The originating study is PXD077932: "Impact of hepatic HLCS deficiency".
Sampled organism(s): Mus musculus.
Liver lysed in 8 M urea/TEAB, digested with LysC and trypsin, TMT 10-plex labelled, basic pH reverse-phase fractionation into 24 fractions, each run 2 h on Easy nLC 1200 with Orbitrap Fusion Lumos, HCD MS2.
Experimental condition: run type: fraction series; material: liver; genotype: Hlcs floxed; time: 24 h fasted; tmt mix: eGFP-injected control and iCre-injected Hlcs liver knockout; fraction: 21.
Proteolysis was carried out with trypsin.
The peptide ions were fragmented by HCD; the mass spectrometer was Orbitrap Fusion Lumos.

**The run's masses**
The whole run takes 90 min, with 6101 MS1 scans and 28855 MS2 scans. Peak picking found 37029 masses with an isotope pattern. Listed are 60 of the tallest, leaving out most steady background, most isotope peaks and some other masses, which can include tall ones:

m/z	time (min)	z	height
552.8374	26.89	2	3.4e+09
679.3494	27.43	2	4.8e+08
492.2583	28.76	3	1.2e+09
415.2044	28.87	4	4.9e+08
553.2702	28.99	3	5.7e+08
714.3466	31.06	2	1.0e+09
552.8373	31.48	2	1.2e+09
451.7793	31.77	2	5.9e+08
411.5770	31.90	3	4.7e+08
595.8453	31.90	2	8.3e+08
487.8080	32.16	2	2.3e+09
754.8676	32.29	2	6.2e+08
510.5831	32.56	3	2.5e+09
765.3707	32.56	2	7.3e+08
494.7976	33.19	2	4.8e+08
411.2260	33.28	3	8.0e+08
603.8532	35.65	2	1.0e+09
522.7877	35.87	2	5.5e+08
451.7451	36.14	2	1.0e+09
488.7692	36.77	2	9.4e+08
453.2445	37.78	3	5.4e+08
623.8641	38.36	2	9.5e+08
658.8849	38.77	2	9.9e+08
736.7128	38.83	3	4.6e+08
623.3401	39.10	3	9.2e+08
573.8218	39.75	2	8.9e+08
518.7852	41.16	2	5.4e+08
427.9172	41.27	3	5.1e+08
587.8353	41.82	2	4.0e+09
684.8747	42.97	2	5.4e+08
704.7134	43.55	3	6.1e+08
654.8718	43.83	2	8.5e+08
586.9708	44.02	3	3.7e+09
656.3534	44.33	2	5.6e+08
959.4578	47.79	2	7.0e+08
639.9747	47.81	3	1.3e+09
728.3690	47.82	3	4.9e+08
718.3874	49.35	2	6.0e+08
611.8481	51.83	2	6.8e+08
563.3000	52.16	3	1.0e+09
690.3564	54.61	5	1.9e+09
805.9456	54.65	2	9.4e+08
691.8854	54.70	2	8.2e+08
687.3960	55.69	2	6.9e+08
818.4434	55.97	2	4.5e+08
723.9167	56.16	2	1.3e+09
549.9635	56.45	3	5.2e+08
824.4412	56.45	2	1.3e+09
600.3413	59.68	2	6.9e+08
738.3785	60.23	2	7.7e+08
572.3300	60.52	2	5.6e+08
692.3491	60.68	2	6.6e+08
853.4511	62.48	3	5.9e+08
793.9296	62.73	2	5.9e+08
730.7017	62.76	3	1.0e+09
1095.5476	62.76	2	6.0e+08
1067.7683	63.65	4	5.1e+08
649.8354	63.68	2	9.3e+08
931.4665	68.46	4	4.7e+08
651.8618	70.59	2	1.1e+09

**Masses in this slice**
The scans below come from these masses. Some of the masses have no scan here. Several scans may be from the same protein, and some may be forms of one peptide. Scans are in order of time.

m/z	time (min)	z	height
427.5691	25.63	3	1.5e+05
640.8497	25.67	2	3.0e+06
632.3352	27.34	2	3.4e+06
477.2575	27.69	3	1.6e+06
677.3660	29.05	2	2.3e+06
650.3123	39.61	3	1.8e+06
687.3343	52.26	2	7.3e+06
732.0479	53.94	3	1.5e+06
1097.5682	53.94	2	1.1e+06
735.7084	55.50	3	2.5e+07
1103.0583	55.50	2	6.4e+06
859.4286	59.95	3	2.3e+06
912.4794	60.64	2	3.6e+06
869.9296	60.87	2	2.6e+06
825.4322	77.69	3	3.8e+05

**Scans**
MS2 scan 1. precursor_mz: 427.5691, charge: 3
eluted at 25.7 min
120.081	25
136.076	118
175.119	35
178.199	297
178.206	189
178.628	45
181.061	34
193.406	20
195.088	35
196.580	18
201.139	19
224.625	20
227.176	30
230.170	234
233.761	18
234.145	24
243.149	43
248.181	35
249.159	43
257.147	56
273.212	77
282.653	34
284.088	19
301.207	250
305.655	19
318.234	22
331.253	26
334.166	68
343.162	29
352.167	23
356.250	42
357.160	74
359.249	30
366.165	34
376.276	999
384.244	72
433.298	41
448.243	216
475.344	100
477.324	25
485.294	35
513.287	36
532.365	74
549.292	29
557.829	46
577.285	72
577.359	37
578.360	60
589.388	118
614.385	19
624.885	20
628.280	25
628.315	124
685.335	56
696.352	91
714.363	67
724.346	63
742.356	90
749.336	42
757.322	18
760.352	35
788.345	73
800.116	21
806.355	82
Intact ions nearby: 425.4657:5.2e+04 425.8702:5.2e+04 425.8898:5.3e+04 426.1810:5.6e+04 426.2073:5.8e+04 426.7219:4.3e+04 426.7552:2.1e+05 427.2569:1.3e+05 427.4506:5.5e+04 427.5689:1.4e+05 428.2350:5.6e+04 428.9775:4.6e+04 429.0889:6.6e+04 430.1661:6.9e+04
Call: (tmt)-AM(ox)EDGGVK(tmt)
ID confidence: 0.99
Runners-up: nothing close
Peak labels:
mz,ion
230.170,intact tag
273.212,a1
301.207,b1
359.249,y1-NH3
376.276,y1
384.244,b2-CH4SO
448.243,b2
475.344,y2
513.287,b3-CH4SO
532.365,y3
549.292,a3
577.285,b3
589.388,y4
628.315,b4-CH4SO
685.335,b5-CH4SO
742.356,b6-CH4SO
749.336,b5
788.345,b6-H2O
806.355,b6

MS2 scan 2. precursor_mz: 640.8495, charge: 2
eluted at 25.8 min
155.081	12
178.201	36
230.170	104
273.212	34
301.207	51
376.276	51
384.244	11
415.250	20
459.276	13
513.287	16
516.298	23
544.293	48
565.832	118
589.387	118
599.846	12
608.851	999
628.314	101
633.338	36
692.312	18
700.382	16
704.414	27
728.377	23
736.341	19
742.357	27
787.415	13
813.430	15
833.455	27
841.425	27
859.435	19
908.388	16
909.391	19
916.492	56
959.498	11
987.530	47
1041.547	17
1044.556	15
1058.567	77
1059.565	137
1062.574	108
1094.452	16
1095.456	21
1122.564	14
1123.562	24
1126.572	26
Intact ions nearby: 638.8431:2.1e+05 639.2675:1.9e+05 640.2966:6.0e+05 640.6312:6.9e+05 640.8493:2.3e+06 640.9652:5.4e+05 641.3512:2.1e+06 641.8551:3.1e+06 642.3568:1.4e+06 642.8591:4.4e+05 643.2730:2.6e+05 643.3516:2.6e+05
The same neutral mass as scan 1, at another charge and at about the same time. Recurring here: scan 1's b1, y1 and y4.
Call: (tmt)-AM(ox)EDGGVK(tmt)
ID confidence: 0.90
Runners-up: nothing close
Peak labels:
mz,ion
230.170,intact tag
273.212,a1
301.207,b1
376.276,y1
384.244,b2-CH4SO
513.287,b3-CH4SO
589.387,y4
608.851,prec-CH4SO++
628.314,b4-CH4SO
692.312,b4
704.414,y5
742.357,b6-CH4SO
833.455,y6
841.425,b7-CH4SO
916.492,y7-CH4SO

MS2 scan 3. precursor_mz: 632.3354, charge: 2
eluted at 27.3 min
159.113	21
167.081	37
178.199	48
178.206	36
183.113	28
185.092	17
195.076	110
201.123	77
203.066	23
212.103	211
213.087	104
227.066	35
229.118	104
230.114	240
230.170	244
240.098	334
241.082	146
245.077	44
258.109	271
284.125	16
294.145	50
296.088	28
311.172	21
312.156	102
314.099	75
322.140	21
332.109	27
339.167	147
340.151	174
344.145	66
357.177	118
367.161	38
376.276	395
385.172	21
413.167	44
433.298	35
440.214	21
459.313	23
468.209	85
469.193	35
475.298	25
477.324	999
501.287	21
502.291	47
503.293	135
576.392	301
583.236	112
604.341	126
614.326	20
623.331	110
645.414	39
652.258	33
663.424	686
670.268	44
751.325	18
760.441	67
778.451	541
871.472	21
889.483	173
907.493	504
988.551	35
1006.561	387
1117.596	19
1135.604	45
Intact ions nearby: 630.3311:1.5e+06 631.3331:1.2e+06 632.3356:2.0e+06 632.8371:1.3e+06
Call: QEVEDSVTK(tmt)
ID confidence: 0.99
Runners-up: nothing close
Peak labels:
mz,ion
183.113,int. VT-H2O
201.123,int. VT
203.066,int. DS
227.066,int. ED-H2O
229.118,int. EV
230.114,a2
230.170,intact tag
240.098,b2-H2O
241.082,b2-NH3
245.077,int. ED
258.109,b2
314.099,int. EDS-H2O
332.109,int. EDS
339.167,b3-H2O
340.151,b3-NH3
344.145,int. VED
357.177,b3
376.276,y1
459.313,y2-H2O
468.209,b4-H2O
469.193,b4-NH3
477.324,y2
576.392,y3
583.236,b5-H2O
623.331,prec-H2O++
645.414,y4-H2O
663.424,y4
670.268,b6-H2O
760.441,y5-H2O
778.451,y5
889.483,y6-H2O
907.493,y6
988.551,y7-H2O
1006.561,y7
1117.596,y8-H2O
1135.604,y8

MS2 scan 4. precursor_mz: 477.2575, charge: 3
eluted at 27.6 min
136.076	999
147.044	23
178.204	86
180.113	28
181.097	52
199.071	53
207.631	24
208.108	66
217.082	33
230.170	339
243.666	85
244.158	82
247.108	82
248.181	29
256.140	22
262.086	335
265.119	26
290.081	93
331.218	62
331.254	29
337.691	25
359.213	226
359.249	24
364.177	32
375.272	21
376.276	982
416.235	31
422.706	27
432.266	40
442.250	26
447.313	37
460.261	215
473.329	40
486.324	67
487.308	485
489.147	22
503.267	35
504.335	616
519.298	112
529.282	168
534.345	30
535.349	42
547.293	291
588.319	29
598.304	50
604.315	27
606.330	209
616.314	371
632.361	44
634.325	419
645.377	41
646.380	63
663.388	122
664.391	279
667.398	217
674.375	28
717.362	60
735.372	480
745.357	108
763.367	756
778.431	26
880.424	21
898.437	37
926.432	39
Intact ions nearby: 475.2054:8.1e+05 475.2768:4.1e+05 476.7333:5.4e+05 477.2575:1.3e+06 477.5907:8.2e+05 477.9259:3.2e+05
Call: (tmt)-ETSSEYQK(tmt)
ID confidence: 0.99
Runners-up: nothing close
Peak labels:
mz,ion
136.076,Y immonium
199.071,int. SE-H2O
217.082,int. SE
230.170,intact tag
244.158,y2-NH3++
331.218,a1
359.213,b1
359.249,y1-NH3
376.276,y1
432.266,a2
442.250,b2-H2O
460.261,b2
486.324,y2-H2O
487.308,y2-NH3
504.335,y2
519.298,a3
529.282,b3-H2O
547.293,b3
606.330,a4
616.314,b4-H2O
634.325,b4
667.398,y3
735.372,a5
745.357,b5-H2O
763.367,b5
778.431,y4-H2O
898.437,a6
926.432,b6

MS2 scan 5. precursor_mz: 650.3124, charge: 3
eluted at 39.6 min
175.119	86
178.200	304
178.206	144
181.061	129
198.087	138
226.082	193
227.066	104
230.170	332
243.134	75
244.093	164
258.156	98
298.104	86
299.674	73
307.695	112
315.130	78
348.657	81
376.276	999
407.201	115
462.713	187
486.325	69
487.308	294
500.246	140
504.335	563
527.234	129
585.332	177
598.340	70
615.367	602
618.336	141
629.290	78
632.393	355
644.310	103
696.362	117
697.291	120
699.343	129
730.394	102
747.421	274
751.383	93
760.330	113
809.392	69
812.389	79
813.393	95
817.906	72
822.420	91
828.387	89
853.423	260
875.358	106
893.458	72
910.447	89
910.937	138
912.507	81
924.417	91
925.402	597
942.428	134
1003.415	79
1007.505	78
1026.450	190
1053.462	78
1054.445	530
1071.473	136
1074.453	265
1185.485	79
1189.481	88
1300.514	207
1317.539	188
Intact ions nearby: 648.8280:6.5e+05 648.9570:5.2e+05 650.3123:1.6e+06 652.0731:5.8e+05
Call: QDAQDRLDEMDQQK(tmt)
ID confidence: 0.99
Runners-up: nothing close
Peak labels:
mz,ion
226.082,b2-H2O
227.066,b2-NH3
230.170,intact tag
244.093,b2
298.104,b3-NH3
315.130,b3
348.657,b6-H2O++
376.276,y1
462.713,b8-H2O++
486.325,y2-H2O
487.308,y2-NH3
500.246,int. DRLD
504.335,y2
527.234,b9-H2O++
615.367,y3-NH3
632.393,y3
644.310,prec-H2O+++
696.362,y9++
697.291,b6-NH3
730.394,y4-NH3
747.421,y4
809.392,b7-H2O
817.906,y11++
853.423,y12++
910.937,y13++
924.417,b8-H2O
925.402,b8-NH3
942.428,b8
1007.505,y6
1053.462,b9-H2O
1054.445,b9-NH3
1071.473,b9
1185.485,b10-NH3
1300.514,b11-NH3
1317.539,b11

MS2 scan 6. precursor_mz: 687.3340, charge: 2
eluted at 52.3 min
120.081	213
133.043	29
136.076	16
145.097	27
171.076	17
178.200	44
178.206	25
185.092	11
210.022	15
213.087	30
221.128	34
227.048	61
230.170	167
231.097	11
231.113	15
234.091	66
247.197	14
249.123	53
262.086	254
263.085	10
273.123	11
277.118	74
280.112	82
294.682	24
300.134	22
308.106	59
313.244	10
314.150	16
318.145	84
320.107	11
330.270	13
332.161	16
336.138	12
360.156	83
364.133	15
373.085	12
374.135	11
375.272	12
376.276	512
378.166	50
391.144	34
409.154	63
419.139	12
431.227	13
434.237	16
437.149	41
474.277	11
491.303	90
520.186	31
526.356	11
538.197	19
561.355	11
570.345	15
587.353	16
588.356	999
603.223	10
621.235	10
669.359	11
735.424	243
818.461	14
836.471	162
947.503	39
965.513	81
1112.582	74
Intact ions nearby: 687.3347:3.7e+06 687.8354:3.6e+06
Call: TC(cam)FETFPDK(tmt)
ID confidence: 0.99
Runners-up: nothing close
Peak labels:
mz,ion
120.081,F immonium
133.043,C(cam) immonium
185.092,int. PD-CO
213.087,int. PD
221.128,int. TF-CO
230.170,intact tag
231.097,int. ET
231.113,int. TF-H2O
234.091,a2
249.123,int. TF
262.086,b2
277.118,int. FE
280.112,int. C(cam)F-CO
308.106,int. C(cam)F
360.156,int. FPD
376.276,y1
378.166,int. FET
391.144,b3-H2O
409.154,b3
419.139,int. C(cam)FE-H2O
437.149,int. C(cam)FE
474.277,y2-NH3
491.303,y2
520.186,b4-H2O
538.197,b4
570.345,y3-H2O
588.356,y3
621.235,b5-H2O
735.424,y4
818.461,y5-H2O
836.471,y5
947.503,y6-H2O
965.513,y6
1112.582,y7

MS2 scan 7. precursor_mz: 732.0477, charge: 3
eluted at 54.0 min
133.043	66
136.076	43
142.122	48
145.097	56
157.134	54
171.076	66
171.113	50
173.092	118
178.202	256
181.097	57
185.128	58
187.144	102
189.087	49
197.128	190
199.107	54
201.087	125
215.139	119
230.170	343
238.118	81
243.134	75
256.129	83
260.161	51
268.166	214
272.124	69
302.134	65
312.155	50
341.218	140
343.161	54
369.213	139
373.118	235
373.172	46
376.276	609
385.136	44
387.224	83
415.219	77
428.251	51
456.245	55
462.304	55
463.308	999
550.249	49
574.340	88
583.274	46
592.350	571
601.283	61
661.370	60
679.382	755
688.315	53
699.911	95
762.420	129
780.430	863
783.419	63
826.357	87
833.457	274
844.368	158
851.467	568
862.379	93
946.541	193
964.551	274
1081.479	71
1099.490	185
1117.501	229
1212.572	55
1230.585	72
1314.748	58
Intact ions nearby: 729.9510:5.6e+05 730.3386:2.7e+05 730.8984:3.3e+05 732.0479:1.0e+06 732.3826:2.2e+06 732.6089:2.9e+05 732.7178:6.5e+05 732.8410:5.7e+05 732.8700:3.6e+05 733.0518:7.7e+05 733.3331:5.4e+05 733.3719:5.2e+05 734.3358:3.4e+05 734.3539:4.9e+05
Call: LTAEADSSSPTGILATSESK(tmt)
ID confidence: 0.99
Runners-up: nothing close
Peak labels:
mz,ion
145.097,int. TA-CO
157.134,int. LA-CO
171.076,int. TS-H2O
171.113,int. GI
173.092,int. TA
181.097,int. PT-H2O
185.128,int. LA
187.144,a2
189.087,int. TS
197.128,b2-H2O
199.107,int. PT
201.087,int. AE
215.139,b2
230.170,intact tag
238.118,int. PTG-H2O
256.129,int. PTG
268.166,b3-H2O
272.124,int. AEA
302.134,int. TAE
343.161,int. SPTG
369.213,int. PTGI
373.172,int. TAEA
376.276,y1
387.224,a4
415.219,b4
463.308,y2
574.340,y3-H2O
583.274,b6-H2O
592.350,y3
601.283,b6
661.370,y4-H2O
679.382,y4
688.315,b7
762.420,y5-H2O
780.430,y5
833.457,y6-H2O
844.368,b9-H2O
851.467,y6
862.379,b9
946.541,y7-H2O
964.551,y7
1099.490,b12-H2O
1117.501,b12
1212.572,b13-H2O
1230.585,b13
1314.748,y11-H2O

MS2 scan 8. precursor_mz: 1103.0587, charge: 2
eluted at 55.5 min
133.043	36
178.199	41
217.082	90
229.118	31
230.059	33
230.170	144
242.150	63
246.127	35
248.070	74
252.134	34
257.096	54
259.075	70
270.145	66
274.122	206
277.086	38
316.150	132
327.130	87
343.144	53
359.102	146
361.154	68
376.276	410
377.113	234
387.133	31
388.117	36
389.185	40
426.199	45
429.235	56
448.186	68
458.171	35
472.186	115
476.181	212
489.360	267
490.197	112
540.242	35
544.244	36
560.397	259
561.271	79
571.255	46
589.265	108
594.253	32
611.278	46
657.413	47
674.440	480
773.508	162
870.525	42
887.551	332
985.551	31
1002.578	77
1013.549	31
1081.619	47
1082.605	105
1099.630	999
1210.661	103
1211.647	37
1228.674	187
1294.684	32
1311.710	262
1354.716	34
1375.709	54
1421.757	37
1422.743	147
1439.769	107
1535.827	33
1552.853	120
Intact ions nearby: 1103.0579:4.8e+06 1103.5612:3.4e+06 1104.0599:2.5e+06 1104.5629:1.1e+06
Call: IC(cam)SEVLQM(ox)EPDNVNALK(tmt)
ID confidence: 0.99
Runners-up: nothing close
Peak labels:
mz,ion
133.043,C(cam) immonium
217.082,int. SE
229.118,int. EV
230.059,int. C(cam)S-H2O
230.170,intact tag
242.150,int. LQ
246.127,a2
248.070,int. C(cam)S
259.075,int. M(ox)E-H2O
274.122,b2
277.086,int. M(ox)E
316.150,int. SEV
327.130,int. PDN
343.144,b3-H2O
359.102,int. C(cam)SE-H2O
361.154,b3
376.276,y1
377.113,int. C(cam)SE
389.185,int. LQM(ox)
426.199,int. PDNV
429.235,int. SEVL
472.186,b4-H2O
476.181,int. C(cam)SEV
489.360,y2
490.197,b4
540.242,int. PDNVN
560.397,y3
561.271,a5
571.255,b5-H2O
589.265,b5
611.278,int. PDNVNA
657.413,y4-NH3
674.440,y4
773.508,y5
870.525,y6-NH3
887.551,y6
985.551,y7-NH3
1002.578,y7
1081.619,y8-H2O
1082.605,y8-NH3
1099.630,y8
1210.661,y9-H2O
1211.647,y9-NH3
1228.674,y9
1311.710,y10-CH4SO
1375.709,y10
1439.769,y11-CH4SO
1552.853,y12-CH4SO

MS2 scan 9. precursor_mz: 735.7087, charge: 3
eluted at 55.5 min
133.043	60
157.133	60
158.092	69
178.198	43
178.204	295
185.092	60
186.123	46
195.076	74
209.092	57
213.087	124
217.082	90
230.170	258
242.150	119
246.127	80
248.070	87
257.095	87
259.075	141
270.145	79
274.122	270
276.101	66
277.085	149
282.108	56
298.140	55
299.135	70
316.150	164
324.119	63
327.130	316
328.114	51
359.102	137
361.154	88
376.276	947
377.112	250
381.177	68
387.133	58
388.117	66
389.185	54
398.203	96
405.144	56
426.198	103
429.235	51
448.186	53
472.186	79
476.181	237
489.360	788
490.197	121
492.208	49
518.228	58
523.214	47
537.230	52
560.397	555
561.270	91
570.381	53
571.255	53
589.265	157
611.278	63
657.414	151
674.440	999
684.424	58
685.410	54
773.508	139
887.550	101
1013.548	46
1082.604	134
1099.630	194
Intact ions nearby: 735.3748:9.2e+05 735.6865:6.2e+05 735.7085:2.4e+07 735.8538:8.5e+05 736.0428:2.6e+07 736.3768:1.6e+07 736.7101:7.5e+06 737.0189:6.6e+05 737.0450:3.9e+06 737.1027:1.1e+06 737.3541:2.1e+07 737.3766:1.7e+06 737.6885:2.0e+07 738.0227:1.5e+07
Same neutral mass as scan 8, in a different charge state and at about the same time. The peaks in common include scan 8's b5, y1, y2, y3, y4, y5, y6 and y8.
Call: IC(cam)SEVLQM(ox)EPDNVNALK(tmt)
ID confidence: 0.99
Runners-up: nothing close
Peak labels:
mz,ion
133.043,C(cam) immonium
185.092,int. PD-CO
213.087,int. PD
217.082,int. SE
230.170,intact tag
242.150,int. LQ
246.127,a2
248.070,int. C(cam)S
259.075,int. M(ox)E-H2O
274.122,b2
276.101,int. QM(ox)
277.085,int. M(ox)E
298.140,int. SEV-H2O
316.150,int. SEV
327.130,int. PDN
359.102,int. C(cam)SE-H2O
361.154,b3
376.276,y1
377.112,int. C(cam)SE
387.133,int. QM(ox)E-H2O
389.185,int. LQM(ox)
405.144,int. QM(ox)E
426.198,int. PDNV
429.235,int. SEVL
472.186,b4-H2O
476.181,int. C(cam)SEV
489.360,y2
490.197,b4
518.228,int. LQM(ox)E
560.397,y3
561.270,a5
571.255,b5-H2O
589.265,b5
611.278,int. PDNVNA
657.414,y4-NH3
674.440,y4
773.508,y5
887.550,y6
1082.604,y8-NH3
1099.630,y8

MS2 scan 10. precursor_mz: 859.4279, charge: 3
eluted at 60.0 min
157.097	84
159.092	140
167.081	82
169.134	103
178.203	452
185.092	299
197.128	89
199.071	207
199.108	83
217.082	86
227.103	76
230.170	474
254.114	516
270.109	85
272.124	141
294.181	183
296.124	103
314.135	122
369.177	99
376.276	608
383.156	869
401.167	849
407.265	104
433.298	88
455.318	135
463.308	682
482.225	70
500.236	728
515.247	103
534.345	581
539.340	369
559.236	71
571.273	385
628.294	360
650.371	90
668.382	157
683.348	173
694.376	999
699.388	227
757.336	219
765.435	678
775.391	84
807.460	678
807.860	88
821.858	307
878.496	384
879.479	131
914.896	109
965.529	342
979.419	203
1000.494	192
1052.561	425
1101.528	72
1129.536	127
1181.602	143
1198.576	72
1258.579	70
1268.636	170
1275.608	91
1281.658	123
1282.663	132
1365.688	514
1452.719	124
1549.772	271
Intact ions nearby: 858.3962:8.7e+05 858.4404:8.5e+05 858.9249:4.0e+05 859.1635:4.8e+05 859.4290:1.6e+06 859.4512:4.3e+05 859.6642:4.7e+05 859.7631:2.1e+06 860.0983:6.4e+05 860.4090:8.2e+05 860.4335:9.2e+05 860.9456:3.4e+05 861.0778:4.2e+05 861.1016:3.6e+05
Call: (ac)-AASEVAGLGAGTPSPSESSALC(cam)ASK(tmt)
ID confidence: 0.99
Runners-up: nothing close
Peak labels:
mz,ion
157.097,a2
167.081,b2-H2O
185.092,b2
199.071,int. SE-H2O
199.108,int. TP
217.082,int. SE
230.170,intact tag
254.114,b3-H2O
272.124,b3
296.124,int. PSE-H2O
314.135,int. PSE
369.177,int. PSPS
376.276,y1
383.156,b4-H2O
401.167,b4
463.308,y2
482.225,b5-H2O
500.236,b5
534.345,y3
559.236,int. PSESSA
571.273,b6
628.294,b7
683.348,y11++
694.376,y4
775.391,y13++
807.460,y5
878.496,y6
965.529,y7
1052.561,y8
1181.602,y9
1268.636,y10
1365.688,y11
1452.719,y12
1549.772,y13

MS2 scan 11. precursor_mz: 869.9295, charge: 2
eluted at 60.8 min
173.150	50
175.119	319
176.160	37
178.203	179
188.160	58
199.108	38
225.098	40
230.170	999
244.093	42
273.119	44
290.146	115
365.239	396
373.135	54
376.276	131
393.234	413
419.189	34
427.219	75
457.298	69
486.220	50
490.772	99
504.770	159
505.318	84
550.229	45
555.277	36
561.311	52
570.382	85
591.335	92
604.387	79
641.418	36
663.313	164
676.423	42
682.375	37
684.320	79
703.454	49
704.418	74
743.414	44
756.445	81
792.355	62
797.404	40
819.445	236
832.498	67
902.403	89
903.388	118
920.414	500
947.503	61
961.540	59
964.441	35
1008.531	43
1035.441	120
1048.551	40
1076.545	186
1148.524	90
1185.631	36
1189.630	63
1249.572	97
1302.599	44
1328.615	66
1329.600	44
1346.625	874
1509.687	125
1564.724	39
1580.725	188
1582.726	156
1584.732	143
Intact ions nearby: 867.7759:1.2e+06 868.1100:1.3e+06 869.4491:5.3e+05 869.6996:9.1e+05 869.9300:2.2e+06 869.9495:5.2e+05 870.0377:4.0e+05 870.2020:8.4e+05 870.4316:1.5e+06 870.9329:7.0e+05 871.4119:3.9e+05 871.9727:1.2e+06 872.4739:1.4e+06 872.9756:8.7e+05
Call: (tmt)-YPTIDQELMEDR
ID confidence: 0.99
Runners-up: nothing close
Peak labels:
mz,ion
175.119,y1
199.108,int. PT
230.170,intact tag
244.093,int. DQ
273.119,y2-NH3
290.146,y2
365.239,a1
373.135,int. DQE
393.234,b1
419.189,y3
427.219,int. PTID
486.220,int. IDQE
550.229,y4
555.277,int. PTIDQ
591.335,b3
663.313,y5
676.423,a4
684.320,int. PTIDQE
704.418,b4
792.355,y6
819.445,b5
902.403,y7-H2O
903.388,y7-NH3
920.414,y7
947.503,b6
1035.441,y8
1048.551,a7
1076.545,b7
1148.524,y9
1189.630,b8
1249.572,y10
1328.615,y11-H2O
1329.600,y11-NH3
1346.625,y11
Probable second peptide in the scan: (tmt)-AGVLADDHLIEVNGENVENASHEEVVEK(tmt)/4 at m/z 869.45, with y1 376.276, b3 457.298, y2 505.318, b4 570.382, y3 604.387, b5 641.418, y4 703.454, b6 756.445, y5 832.498, y6 961.540, b8 1008.531, y8 1185.631

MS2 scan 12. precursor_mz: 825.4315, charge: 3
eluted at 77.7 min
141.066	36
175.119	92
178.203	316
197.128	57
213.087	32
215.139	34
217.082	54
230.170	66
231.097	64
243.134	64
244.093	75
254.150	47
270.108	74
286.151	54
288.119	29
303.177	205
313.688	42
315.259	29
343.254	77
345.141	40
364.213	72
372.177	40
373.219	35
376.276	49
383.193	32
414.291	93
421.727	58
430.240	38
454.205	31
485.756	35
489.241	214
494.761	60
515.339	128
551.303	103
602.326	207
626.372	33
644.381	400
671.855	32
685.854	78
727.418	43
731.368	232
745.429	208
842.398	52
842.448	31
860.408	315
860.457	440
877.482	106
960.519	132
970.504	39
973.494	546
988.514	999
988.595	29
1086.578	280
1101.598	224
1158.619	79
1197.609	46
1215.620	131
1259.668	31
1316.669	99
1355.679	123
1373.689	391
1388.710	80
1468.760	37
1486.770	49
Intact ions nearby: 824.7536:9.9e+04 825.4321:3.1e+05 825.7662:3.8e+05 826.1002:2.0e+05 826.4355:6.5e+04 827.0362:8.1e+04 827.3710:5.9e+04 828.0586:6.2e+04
Call: (tmt)-IATETDQIGTEIIEELGEQR
ID confidence: 0.99
Runners-up: nothing close
Peak labels:
mz,ion
175.119,y1
213.087,int. TE-H2O
215.139,int. EI-CO
217.082,int. TD
230.170,intact tag
231.097,int. TE
243.134,int. EI
244.093,int. DQ
270.108,int. GTE-H2O
286.151,y2-NH3
288.119,int. GTE
303.177,y2
315.259,a1
343.254,b1
345.141,int. TDQ
372.177,int. IEE
414.291,b2
489.241,y4
515.339,b3
602.326,y5
626.372,b4-H2O
644.381,b4
727.418,b5-H2O
731.368,y6
745.429,b5
842.398,y7-H2O
842.448,b6-H2O
860.408,y7
860.457,b6
960.519,a7
970.504,b7-H2O
973.494,y8
988.514,b7
1086.578,y9
1101.598,b8
1158.619,b9
1197.609,y10-H2O
1215.620,y10
1259.668,b10
1316.669,y11
1355.679,y12-H2O
1373.689,y12
1388.710,b11
1468.760,y13-H2O
1486.770,y13

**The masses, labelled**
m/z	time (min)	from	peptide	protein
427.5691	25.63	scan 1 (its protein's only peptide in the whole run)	(tmt)-AM(ox)EDGGVK(tmt)	Ccz1 (rests on one peptide)
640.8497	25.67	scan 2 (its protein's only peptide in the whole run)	(tmt)-AM(ox)EDGGVK(tmt)	Ccz1 (rests on one peptide)
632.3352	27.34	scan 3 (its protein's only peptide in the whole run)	QEVEDSVTK(tmt)	Gcc2 (rests on one peptide)
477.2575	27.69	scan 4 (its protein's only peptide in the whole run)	(tmt)-ETSSEYQK(tmt)	Hnmt (rests on one peptide)
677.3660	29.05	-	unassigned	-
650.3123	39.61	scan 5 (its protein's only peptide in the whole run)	QDAQDRLDEMDQQK(tmt)	Eps15l1 (rests on one peptide)
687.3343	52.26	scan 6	TC(cam)FETFPDK(tmt)	Pygb
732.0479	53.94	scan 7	LTAEADSSSPTGILATSESK(tmt)	Shtn1
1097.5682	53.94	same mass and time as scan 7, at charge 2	LTAEADSSSPTGILATSESK(tmt)	Shtn1
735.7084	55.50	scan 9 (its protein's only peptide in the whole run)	IC(cam)SEVLQM(ox)EPDNVNALK(tmt)	Dnajc3 (rests on one peptide)
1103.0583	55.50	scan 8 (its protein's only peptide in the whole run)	IC(cam)SEVLQM(ox)EPDNVNALK(tmt)	Dnajc3 (rests on one peptide)
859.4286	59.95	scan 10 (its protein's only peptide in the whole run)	(ac)-AASEVAGLGAGTPSPSESSALC(cam)ASK(tmt)	Rnf214 (rests on one peptide)
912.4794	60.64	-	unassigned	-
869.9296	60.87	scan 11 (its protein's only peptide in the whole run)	(tmt)-YPTIDQELMEDR	Adh4 (rests on one peptide)
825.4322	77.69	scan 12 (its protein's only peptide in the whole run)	(tmt)-IATETDQIGTEIIEELGEQR	Vti1b (rests on one peptide)